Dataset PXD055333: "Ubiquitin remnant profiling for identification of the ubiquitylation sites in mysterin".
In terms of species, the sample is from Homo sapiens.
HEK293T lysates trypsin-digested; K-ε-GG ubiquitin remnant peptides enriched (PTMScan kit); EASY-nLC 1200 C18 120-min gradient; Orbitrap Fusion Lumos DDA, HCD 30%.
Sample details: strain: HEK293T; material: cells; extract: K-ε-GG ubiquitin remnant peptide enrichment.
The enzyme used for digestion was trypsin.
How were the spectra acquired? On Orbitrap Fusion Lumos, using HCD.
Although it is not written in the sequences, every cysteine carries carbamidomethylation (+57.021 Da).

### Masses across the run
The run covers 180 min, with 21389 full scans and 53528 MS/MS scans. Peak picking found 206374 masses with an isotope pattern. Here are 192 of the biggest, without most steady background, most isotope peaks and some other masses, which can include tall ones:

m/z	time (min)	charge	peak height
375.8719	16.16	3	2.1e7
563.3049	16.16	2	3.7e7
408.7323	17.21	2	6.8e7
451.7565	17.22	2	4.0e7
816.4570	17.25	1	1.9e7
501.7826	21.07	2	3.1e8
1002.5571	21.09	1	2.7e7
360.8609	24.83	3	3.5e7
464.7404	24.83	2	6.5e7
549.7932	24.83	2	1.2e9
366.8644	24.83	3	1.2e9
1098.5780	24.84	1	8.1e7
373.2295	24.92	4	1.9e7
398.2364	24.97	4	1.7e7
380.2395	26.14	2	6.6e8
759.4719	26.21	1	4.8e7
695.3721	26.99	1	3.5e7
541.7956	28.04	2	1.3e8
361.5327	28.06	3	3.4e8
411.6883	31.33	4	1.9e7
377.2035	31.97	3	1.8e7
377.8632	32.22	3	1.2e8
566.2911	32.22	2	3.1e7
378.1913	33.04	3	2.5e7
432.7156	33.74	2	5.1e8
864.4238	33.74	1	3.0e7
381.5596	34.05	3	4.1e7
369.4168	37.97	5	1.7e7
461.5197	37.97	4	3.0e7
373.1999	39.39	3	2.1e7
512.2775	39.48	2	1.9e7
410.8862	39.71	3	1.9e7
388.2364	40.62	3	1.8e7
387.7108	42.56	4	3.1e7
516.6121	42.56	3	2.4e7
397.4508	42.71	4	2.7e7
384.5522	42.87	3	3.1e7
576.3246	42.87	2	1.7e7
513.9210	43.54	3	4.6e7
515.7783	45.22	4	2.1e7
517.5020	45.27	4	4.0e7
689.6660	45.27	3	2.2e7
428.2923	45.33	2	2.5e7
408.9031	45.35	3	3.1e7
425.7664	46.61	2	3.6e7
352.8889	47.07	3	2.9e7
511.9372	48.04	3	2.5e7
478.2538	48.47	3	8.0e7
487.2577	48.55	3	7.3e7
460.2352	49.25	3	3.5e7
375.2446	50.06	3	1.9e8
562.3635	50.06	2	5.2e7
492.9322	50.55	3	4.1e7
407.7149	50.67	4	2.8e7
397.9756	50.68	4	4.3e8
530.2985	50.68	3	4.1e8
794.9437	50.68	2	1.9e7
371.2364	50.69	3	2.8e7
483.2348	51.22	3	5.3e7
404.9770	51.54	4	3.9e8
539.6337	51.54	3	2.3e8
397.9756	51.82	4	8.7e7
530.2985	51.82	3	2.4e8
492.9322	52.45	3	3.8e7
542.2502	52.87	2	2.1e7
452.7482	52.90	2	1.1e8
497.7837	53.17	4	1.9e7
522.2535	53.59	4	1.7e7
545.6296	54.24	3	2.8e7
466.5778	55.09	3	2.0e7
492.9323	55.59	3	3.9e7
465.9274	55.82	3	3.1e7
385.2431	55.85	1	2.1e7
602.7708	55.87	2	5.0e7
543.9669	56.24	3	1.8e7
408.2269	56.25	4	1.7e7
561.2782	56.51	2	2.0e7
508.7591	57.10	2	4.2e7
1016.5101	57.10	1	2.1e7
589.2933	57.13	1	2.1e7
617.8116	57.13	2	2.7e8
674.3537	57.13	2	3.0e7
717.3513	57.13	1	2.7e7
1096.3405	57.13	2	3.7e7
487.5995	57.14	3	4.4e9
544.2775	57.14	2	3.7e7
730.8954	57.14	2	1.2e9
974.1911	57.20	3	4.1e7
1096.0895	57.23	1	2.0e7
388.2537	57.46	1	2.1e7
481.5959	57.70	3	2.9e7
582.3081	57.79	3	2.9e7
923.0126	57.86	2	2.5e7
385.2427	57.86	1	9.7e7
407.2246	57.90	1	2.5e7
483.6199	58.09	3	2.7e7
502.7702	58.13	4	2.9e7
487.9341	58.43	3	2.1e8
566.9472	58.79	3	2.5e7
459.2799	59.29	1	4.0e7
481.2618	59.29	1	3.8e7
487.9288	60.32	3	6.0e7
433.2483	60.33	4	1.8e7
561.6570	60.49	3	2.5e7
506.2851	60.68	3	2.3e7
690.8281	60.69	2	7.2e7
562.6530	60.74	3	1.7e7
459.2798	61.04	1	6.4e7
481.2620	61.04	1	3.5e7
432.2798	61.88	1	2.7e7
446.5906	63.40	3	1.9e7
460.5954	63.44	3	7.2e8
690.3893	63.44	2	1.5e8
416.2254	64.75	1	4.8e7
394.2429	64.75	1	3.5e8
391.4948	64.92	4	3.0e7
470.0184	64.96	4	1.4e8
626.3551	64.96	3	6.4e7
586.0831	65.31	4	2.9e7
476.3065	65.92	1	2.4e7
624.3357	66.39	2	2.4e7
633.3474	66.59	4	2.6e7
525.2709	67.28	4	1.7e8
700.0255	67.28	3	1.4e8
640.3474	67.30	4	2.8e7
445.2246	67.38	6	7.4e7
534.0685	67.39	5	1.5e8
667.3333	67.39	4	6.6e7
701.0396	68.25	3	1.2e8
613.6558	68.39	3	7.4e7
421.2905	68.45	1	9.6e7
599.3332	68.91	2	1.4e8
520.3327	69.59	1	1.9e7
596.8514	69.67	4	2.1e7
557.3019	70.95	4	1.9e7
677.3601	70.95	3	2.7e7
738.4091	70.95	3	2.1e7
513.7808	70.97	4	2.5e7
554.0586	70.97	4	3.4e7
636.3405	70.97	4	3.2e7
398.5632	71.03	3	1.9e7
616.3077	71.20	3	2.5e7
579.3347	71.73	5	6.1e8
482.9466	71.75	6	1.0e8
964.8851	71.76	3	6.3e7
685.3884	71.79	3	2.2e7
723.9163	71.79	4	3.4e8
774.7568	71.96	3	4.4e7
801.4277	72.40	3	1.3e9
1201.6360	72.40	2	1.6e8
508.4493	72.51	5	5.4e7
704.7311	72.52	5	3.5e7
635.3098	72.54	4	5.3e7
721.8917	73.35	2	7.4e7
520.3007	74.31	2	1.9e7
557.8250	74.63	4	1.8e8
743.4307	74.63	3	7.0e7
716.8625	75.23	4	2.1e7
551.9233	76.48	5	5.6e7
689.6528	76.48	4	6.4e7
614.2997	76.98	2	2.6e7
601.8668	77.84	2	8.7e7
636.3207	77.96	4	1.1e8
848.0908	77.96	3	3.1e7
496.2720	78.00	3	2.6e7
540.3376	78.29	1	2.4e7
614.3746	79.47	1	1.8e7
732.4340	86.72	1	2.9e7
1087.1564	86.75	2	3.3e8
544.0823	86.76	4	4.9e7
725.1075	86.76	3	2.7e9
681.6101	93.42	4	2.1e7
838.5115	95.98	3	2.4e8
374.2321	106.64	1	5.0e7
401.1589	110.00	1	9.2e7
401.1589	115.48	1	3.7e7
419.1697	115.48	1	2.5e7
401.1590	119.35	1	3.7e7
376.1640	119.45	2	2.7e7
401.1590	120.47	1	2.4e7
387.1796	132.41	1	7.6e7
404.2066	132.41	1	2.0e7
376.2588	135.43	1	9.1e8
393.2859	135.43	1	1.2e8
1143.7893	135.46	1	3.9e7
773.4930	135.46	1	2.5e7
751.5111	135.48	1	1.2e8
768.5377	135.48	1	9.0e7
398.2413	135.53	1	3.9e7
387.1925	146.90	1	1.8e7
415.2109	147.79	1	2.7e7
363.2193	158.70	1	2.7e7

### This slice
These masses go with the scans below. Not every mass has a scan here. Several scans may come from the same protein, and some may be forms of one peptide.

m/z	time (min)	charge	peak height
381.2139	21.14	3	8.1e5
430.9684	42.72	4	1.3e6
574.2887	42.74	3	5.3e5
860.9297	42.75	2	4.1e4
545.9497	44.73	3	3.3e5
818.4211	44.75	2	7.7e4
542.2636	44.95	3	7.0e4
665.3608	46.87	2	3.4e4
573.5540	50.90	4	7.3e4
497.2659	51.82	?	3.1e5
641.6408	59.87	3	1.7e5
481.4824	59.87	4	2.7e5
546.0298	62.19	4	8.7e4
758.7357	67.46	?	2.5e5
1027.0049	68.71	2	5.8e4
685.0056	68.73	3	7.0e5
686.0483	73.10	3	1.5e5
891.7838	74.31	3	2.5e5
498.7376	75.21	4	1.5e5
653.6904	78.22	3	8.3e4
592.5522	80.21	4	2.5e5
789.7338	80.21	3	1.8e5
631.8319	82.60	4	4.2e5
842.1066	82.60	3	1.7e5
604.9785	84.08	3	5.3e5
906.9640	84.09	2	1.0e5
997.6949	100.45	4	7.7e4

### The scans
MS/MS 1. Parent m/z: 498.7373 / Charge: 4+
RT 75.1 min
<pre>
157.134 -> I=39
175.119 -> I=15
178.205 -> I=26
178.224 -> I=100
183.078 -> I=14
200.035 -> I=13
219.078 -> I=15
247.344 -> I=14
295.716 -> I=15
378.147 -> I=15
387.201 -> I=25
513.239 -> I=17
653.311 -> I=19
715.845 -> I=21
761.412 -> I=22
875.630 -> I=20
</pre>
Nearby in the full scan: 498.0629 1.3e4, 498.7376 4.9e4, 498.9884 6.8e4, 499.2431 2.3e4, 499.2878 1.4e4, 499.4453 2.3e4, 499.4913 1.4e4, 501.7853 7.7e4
Rank 1: ALDDFYK[+114.0429]MLQHEPDR
Match confidence: high
Protein: Protein pelota homolog (PELO, Q9BRX2)
Peaks accounted for: 157.134 [a2] | 387.201 [y3] | 715.845 [y10 2+] | 653.311 [y5] | 513.239 [y8 2+] | 175.119 [y1]

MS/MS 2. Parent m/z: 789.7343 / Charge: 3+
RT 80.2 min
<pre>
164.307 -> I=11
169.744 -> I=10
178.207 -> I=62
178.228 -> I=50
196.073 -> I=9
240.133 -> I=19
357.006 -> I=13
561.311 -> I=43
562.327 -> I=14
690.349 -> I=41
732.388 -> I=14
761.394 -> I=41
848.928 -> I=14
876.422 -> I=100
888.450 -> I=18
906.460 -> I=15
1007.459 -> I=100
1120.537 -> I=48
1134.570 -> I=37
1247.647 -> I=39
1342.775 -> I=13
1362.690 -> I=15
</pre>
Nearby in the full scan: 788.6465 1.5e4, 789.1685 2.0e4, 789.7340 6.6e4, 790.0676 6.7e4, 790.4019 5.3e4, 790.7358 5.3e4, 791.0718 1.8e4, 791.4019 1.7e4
Rank 1: EKVGEVTYVELLMDAEGK[+114.0429]SR
Match confidence: high
Protein: Heterogeneous nuclear ribonucleoprotein M (HNRNPM, P52272)
Peaks accounted for: 876.422 [y7] | 1007.459 [y8] | 1120.537 [y9] | 561.311 [y4] | 690.349 [y5] | 761.394 [y6] | 1247.647 [b11] | 1134.570 [b10] | 240.133 [b2-H2O] | 888.450 [b8-H2O] | 1362.690 [y11] | 906.460 [b8]

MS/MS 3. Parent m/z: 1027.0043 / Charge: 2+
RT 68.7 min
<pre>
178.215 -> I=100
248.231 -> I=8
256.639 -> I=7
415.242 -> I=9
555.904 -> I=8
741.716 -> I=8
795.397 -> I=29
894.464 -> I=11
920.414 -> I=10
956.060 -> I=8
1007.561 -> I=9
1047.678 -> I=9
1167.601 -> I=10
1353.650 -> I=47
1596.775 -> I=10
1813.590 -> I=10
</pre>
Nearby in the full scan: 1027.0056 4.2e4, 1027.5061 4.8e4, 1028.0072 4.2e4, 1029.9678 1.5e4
Rank 1: ITNEK[+114.0429]GECIVSDFTIGR
Match confidence: high
Protein: Nuclear pore complex protein Nup98-Nup96 (NUP98, P52948)
Peaks accounted for: 1353.650 [y12] | 795.397 [y7] | 894.464 [y8] | 1167.601 [y10] | 1007.561 [y9]

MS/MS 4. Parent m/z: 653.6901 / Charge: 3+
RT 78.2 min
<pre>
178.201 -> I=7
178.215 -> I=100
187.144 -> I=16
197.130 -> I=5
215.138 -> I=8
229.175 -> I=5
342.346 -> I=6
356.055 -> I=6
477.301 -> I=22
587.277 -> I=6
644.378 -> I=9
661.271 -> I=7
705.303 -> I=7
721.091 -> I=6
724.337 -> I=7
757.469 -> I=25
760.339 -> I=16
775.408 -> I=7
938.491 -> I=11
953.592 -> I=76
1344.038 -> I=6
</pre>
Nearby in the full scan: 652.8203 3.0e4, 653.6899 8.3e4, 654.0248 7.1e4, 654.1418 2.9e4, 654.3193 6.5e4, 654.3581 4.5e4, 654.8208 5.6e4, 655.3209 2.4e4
Rank 1: TTEAEEVFVPVLNIK[+114.0429]R
Match confidence: high
Protein: Exopolyphosphatase PRUNE1 (PRUNE1, Q86TP1)
Peaks accounted for: 953.592 [y7] | 757.469 [y5] | 477.301 [y7 2+] | 760.339 [b7] | 644.378 [y4] | 661.271 [b6] | 197.130 [int. VP]

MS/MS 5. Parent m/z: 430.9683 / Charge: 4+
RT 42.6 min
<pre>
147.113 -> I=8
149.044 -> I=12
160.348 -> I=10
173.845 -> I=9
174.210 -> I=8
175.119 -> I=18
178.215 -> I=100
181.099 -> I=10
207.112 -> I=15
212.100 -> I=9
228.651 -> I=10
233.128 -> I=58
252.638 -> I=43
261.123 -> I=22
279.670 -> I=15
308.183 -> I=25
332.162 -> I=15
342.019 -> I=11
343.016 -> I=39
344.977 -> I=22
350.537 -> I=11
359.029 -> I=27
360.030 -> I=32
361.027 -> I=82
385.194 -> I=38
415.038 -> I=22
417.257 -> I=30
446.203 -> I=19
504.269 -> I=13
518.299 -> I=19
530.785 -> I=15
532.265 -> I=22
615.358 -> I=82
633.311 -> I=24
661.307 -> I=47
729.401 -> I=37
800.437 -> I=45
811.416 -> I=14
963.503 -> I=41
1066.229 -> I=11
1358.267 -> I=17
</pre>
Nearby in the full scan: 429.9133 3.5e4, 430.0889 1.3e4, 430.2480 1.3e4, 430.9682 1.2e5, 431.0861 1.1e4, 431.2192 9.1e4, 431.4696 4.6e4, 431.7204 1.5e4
Rank 1: GGNRFEPYANPTK[+114.0429]R
Match confidence: very high
Protein: Heterogeneous nuclear ribonucleoprotein M (HNRNPM, P52272)
Peaks accounted for: 615.358 [y4] | 661.307 [b6] | 800.437 [y6] | 963.503 [y7] | 385.194 [b4] | 729.401 [y5] | 417.257 [y2] | 308.183 [y4 2+] | 633.311 [a6] | 532.265 [b5] | 446.203 [int. PYAN] | 518.299 [y3] | 175.119 [y1] | 530.785 [y8 2+] | 332.162 [int. PYA] | 504.269 [a5]

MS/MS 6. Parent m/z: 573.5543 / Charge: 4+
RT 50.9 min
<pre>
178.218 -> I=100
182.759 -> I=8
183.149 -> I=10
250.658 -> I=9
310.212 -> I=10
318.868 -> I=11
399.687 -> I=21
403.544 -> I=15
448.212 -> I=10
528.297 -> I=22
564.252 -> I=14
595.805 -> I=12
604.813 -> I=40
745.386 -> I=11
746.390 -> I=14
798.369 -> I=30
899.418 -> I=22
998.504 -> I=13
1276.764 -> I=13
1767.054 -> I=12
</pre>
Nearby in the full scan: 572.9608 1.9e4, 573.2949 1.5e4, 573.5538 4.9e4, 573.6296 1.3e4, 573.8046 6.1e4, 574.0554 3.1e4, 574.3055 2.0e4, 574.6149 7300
Rank 1: TK[+114.0429]GPDAASKLPLVTPHTQCR
Match confidence: very low
Alternatives: TKGPDAASK[+114.0429]LPLVTPHTQCR [very low]
Localization is not certain.
Protein: 26S proteasome regulatory subunit 4 (PSMC1, P62191), if the peptide is right
Peaks accounted for (best match): 604.813 [y10 2+] | 798.369 [y6] | 899.418 [y7] | 399.687 [y6 2+] | 403.544 [y10 3+] | 564.252 [y4] | 595.805 [y10-H2O 2+] | 310.212 [int. PLV]

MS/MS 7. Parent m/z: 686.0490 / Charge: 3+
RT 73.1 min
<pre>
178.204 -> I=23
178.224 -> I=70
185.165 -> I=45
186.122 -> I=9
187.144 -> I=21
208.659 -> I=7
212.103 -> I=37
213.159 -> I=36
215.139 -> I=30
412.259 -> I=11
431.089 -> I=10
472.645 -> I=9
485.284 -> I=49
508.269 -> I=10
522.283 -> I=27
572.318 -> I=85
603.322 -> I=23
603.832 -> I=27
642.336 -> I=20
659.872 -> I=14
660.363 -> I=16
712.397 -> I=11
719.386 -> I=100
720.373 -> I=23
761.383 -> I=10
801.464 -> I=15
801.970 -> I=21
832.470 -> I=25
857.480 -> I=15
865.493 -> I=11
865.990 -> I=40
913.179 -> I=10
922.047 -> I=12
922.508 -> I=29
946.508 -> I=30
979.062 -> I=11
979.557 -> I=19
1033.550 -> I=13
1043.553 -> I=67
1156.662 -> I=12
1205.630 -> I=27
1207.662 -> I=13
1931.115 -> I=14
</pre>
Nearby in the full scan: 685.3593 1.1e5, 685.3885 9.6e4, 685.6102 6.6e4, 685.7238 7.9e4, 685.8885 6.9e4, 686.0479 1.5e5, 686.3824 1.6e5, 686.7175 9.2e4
Rank 1: LVLK[+114.0429]NLNNSNLFSPVNR
Match confidence: high
Protein: Nuclear pore complex protein Nup98-Nup96 (NUP98, P52948)
Peaks accounted for: 719.386 [y6] | 572.318 [y5] | 485.284 [y4] | 185.165 [a2] | 213.159 [b2] | 946.508 [y8] | 922.508 [y15 2+] | 603.832 [b10-H2O 2+] | 832.470 [y7] | 1207.662 [b10-NH3] | 1033.550 [y9] | 508.269 [y9-H2O 2+]

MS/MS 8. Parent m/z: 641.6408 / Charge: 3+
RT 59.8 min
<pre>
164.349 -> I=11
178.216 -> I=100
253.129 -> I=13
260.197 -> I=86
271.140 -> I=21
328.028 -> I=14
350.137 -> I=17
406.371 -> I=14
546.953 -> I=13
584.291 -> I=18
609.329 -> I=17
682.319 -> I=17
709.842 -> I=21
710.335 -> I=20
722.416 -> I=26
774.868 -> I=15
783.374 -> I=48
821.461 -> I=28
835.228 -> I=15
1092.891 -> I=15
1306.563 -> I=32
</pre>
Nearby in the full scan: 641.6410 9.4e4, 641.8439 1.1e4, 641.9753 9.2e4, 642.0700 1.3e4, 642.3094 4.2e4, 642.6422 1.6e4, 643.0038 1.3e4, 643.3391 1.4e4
Rank 1: DK[+114.0429]FNECGHVLYADIK
Match confidence: high
Protein: Heterogeneous nuclear ribonucleoprotein M (HNRNPM, P52272)
Peaks accounted for: 260.197 [y2] | 783.374 [y13 2+] | 821.461 [y7] | 722.416 [y6] | 709.842 [y12 2+] | 609.329 [y5] | 350.137 [int. YAD] | 774.868 [y13-NH3 2+]

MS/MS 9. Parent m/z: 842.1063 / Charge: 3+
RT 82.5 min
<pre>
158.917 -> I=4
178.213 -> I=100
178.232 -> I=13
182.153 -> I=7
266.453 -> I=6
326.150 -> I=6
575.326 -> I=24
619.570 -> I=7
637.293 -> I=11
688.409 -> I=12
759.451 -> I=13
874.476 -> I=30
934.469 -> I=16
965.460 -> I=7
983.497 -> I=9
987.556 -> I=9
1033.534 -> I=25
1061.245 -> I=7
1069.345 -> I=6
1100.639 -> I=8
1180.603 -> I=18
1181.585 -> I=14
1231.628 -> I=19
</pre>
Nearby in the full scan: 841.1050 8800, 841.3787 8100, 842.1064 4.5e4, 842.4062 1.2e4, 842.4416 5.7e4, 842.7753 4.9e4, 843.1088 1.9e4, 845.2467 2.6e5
Rank 1: VAEEHAPSIVFIDEIDAIGTK[+114.0429]R
Match confidence: high
Protein: 26S proteasome regulatory subunit 4 (PSMC1, P62191)
Peaks accounted for: 874.476 [y7] | 1033.534 [b10] | 575.326 [y4] | 1231.628 [y10] | 1180.603 [b11] | 934.469 [b9] | 759.451 [y6] | 688.409 [y5] | 637.293 [b6] | 987.556 [y8]

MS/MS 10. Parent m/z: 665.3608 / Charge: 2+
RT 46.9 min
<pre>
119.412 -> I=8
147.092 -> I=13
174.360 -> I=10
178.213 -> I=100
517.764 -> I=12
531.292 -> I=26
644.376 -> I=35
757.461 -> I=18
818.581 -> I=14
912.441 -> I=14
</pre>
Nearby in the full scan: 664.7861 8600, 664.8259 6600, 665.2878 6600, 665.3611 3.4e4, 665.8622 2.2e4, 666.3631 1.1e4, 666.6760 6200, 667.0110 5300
Rank 1: TDNK[+114.0429]LLLENR
Match confidence: high
Protein: Protein pelota homolog (PELO, Q9BRX2)
Peaks accounted for: 644.376 [y5] | 531.292 [y4] | 757.461 [y6]

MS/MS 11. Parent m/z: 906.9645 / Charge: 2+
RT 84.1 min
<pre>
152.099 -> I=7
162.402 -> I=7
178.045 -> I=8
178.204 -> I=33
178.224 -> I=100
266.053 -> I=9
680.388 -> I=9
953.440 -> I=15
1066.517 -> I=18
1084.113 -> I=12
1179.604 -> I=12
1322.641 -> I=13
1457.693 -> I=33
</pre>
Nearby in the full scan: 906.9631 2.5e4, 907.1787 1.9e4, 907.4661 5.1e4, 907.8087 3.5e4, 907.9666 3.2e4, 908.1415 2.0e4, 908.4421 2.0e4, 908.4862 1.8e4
Rank 1: IK[+114.0429]DYLLMEEEFIR
Match confidence: high
Protein: 26S proteasome regulatory subunit 4 (PSMC1, P62191)
Peaks accounted for: 1457.693 [y11] | 1066.517 [y8] | 953.440 [y7] | 1179.604 [y9]

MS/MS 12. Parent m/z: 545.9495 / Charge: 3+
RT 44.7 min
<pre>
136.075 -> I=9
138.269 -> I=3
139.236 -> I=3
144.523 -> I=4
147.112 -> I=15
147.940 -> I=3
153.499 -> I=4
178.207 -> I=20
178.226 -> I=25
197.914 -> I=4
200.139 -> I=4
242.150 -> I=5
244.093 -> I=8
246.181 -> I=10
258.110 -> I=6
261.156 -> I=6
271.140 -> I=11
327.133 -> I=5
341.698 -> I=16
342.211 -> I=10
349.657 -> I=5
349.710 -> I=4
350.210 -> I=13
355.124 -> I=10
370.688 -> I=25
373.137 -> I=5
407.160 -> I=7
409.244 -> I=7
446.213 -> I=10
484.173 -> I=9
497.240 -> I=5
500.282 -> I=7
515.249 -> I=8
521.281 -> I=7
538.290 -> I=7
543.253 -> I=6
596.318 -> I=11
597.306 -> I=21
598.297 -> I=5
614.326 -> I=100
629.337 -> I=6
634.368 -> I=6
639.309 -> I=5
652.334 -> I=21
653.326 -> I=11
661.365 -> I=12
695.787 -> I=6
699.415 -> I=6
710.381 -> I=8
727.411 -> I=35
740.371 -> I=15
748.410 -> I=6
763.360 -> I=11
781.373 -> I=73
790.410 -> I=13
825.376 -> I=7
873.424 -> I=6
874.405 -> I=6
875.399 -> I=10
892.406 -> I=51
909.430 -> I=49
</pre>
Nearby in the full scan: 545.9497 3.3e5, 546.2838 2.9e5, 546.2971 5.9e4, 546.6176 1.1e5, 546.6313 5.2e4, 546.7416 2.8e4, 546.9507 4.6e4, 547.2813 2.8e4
Rank 1: VK[+114.0429]GTNIQENEYVK
Match confidence: very high
Protein: Protein pelota homolog (PELO, Q9BRX2)
Peaks accounted for: 614.326 [b5] | 781.373 [y6] | 892.406 [y7-NH3] | 909.430 [y7] | 727.411 [b6] | 597.306 [b5-NH3] | 652.334 [y5] | 147.112 [y1] | 763.360 [y6-H2O] | 596.318 [b5-H2O] | 342.211 [b2] | 355.124 [int. ENE-H2O] | 246.181 [y2] | 446.213 [y7-H2O 2+] | 136.075 [immonium Y] | 710.381 [b6-NH3] | 244.093 [int. EN] | 500.282 [b4] | 409.244 [y3] | 538.290 [y4] | 258.110 [int. QE] | 699.415 [a6] | 639.309 [y11-NH3 2+] | 242.150 [int. IQ] | 373.137 [int. ENE]

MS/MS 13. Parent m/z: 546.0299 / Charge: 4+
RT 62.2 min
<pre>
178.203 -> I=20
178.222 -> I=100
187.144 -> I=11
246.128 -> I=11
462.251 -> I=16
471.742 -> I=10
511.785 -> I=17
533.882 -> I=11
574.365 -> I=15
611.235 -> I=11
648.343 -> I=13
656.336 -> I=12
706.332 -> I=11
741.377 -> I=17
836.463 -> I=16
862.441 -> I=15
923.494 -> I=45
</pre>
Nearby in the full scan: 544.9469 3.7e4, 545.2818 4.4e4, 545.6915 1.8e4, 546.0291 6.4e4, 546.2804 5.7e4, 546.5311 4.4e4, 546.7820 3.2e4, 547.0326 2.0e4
Rank 1: ITNEK[+114.0429]GECIVSDFTIGRK
Match confidence: high
Protein: Nuclear pore complex protein Nup98-Nup96 (NUP98, P52948)
Peaks accounted for: 923.494 [y8] | 511.785 [y9 2+] | 741.377 [y13 2+] | 462.251 [y8 2+] | 836.463 [y7] | 574.365 [y5] | 862.441 [y14 2+] | 648.343 [y11 2+] | 187.144 [a2]

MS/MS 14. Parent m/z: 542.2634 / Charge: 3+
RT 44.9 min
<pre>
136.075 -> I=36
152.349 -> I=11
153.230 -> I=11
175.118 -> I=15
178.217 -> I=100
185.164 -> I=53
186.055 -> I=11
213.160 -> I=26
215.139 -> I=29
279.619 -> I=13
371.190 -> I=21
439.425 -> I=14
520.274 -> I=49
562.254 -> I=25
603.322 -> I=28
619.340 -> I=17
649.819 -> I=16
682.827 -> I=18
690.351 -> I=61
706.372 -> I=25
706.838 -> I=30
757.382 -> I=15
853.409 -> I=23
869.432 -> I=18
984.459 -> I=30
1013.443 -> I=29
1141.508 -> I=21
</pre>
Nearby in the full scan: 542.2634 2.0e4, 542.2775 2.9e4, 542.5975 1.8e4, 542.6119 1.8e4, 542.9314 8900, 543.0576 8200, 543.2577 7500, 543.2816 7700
Rank 1: IEQIQCYSAK[+114.0429]DR
Match confidence: very high
Protein: Nuclear pore complex protein Nup98-Nup96 (NUP98, P52948)
Peaks accounted for: 690.351 [y5] | 136.075 [immonium Y] | 215.139 [a2] | 1013.443 [y7] | 603.322 [y4] | 562.254 [y8-H2O 2+] | 853.409 [y6] | 1141.508 [y8] | 371.190 [b3] | 682.827 [y10-H2O 2+] | 175.118 [y1]

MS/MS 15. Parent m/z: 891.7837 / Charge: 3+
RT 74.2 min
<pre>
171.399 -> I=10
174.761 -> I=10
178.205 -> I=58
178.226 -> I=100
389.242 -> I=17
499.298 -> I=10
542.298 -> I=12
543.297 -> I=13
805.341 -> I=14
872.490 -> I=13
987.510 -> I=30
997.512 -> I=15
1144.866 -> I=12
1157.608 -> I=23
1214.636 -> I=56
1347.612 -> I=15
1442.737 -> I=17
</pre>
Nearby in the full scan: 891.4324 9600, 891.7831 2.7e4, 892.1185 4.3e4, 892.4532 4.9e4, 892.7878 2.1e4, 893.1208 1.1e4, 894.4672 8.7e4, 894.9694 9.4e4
Rank 1: VEK[+114.0429]APQETYADIGGLDNQIQEIK
Match confidence: high
Protein: 26S proteasome regulatory subunit 4 (PSMC1, P62191)
Peaks accounted for: 1214.636 [y11] | 987.510 [y8] | 1157.608 [y10] | 1442.737 [y13] | 389.242 [y3] | 997.512 [b8] | 872.490 [y7] | 542.298 [b4]

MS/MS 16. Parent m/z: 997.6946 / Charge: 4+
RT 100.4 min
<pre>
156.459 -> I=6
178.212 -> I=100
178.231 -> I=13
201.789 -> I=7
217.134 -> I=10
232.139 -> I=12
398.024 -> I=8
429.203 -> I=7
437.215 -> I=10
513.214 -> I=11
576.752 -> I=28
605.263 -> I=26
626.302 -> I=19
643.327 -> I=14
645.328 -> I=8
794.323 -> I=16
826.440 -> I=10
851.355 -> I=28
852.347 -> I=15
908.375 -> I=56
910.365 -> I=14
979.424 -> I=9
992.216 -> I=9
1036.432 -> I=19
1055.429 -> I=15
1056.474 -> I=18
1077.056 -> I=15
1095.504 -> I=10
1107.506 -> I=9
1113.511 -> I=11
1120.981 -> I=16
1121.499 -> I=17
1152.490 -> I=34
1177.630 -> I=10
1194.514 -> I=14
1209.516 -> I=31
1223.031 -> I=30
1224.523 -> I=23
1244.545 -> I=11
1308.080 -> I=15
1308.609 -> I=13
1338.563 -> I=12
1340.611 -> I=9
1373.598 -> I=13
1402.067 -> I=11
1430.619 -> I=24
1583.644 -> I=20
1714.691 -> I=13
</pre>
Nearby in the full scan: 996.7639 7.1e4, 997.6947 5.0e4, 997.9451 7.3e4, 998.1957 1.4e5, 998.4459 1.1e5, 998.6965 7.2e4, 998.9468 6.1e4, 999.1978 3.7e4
Rank 1: GIGMGNIGPAGMGMEGIGFGINK[+114.0429]MGGMEGPFGGGMENMGR
Match confidence: high
Protein: Heterogeneous nuclear ribonucleoprotein M (HNRNPM, P52272)
Peaks accounted for: 908.375 [y9] | 1152.490 [y11] | 1209.516 [y12] | 1223.031 [y23 2+] | 851.355 [y8] | 576.752 [y11 2+] | 605.263 [y12 2+] | 1430.619 [b16] | 1583.644 [y16] | 626.302 [b7-NH3] | 1120.981 [y21 2+] | 794.323 [y7] | 1308.080 [y25 2+] | 1055.429 [y10] | 1194.514 [y22 2+] | 643.327 [b7] | 1373.598 [b15] | 1714.691 [y17] | 232.139 [y2] | 1338.563 [y13] | 1113.511 [b13] | 1244.545 [b14] | 513.214 [b6-NH3] | 1095.504 [b13-H2O]

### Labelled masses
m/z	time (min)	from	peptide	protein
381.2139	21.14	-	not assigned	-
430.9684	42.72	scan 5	GGNRFEPYANPTK[+114.0429]R	HNRNPM
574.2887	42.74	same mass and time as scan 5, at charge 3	GGNRFEPYANPTK[+114.0429]R	HNRNPM
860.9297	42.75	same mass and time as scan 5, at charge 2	GGNRFEPYANPTK[+114.0429]R	HNRNPM
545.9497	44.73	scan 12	VK[+114.0429]GTNIQENEYVK	PELO
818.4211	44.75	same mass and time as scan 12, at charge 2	VK[+114.0429]GTNIQENEYVK	PELO
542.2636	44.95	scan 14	IEQIQCYSAK[+114.0429]DR	NUP98
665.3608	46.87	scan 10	TDNK[+114.0429]LLLENR	PELO
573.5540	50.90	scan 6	TK[+114.0429]GPDAASKLPLVTPHTQCR (only a guess)	PSMC1, if the peptide is right
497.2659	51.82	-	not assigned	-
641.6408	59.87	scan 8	DK[+114.0429]FNECGHVLYADIK	HNRNPM
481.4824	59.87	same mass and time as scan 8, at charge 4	DK[+114.0429]FNECGHVLYADIK	HNRNPM
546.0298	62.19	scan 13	ITNEK[+114.0429]GECIVSDFTIGRK	NUP98
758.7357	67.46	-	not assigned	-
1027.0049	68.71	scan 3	ITNEK[+114.0429]GECIVSDFTIGR	NUP98
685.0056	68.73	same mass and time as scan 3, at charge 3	ITNEK[+114.0429]GECIVSDFTIGR	NUP98
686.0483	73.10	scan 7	LVLK[+114.0429]NLNNSNLFSPVNR	NUP98
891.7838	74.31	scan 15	VEK[+114.0429]APQETYADIGGLDNQIQEIK	PSMC1
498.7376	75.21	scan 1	ALDDFYK[+114.0429]MLQHEPDR	PELO
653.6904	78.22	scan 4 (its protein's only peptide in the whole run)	TTEAEEVFVPVLNIK[+114.0429]R	PRUNE1 (rests on one peptide)
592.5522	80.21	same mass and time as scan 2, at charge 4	EKVGEVTYVELLMDAEGK[+114.0429]SR	HNRNPM
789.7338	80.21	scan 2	EKVGEVTYVELLMDAEGK[+114.0429]SR	HNRNPM
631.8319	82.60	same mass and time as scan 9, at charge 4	VAEEHAPSIVFIDEIDAIGTK[+114.0429]R	PSMC1
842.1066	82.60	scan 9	VAEEHAPSIVFIDEIDAIGTK[+114.0429]R	PSMC1
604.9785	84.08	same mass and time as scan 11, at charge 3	IK[+114.0429]DYLLMEEEFIR	PSMC1
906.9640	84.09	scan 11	IK[+114.0429]DYLLMEEEFIR	PSMC1
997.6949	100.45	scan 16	GIGMGNIGPAGMGMEGIGFGINK[+114.0429]MGGMEGPFGGGMENMGR	HNRNPM

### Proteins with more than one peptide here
- Scans 1, 10 and 12: 3 peptides of Protein pelota homolog (PELO, Q9BRX2). These scans cover residues 83-95, 228-237 and 277-291 of its 385 residues.
- Scans 2, 5, 8 and 16: 4 peptides of Heterogeneous nuclear ribonucleoprotein M (HNRNPM, P52272). These scans cover residues 57-70, 93-112, 323-362 and 671-685 of its 730 residues.
- Scans 3, 7, 13 and 14: 4 peptides of Nuclear pore complex protein Nup98-Nup96 (NUP98, P52948). These scans cover residues 600-616, 753-770 and 1730-1741 of its 1817 residues.
- Scans 9, 11 and 15: 3 peptides of 26S proteasome regulatory subunit 4 (PSMC1, P62191). These scans cover residues 68-80, 176-198 and 273-294 of its 440 residues. Scan 6 may belong here too.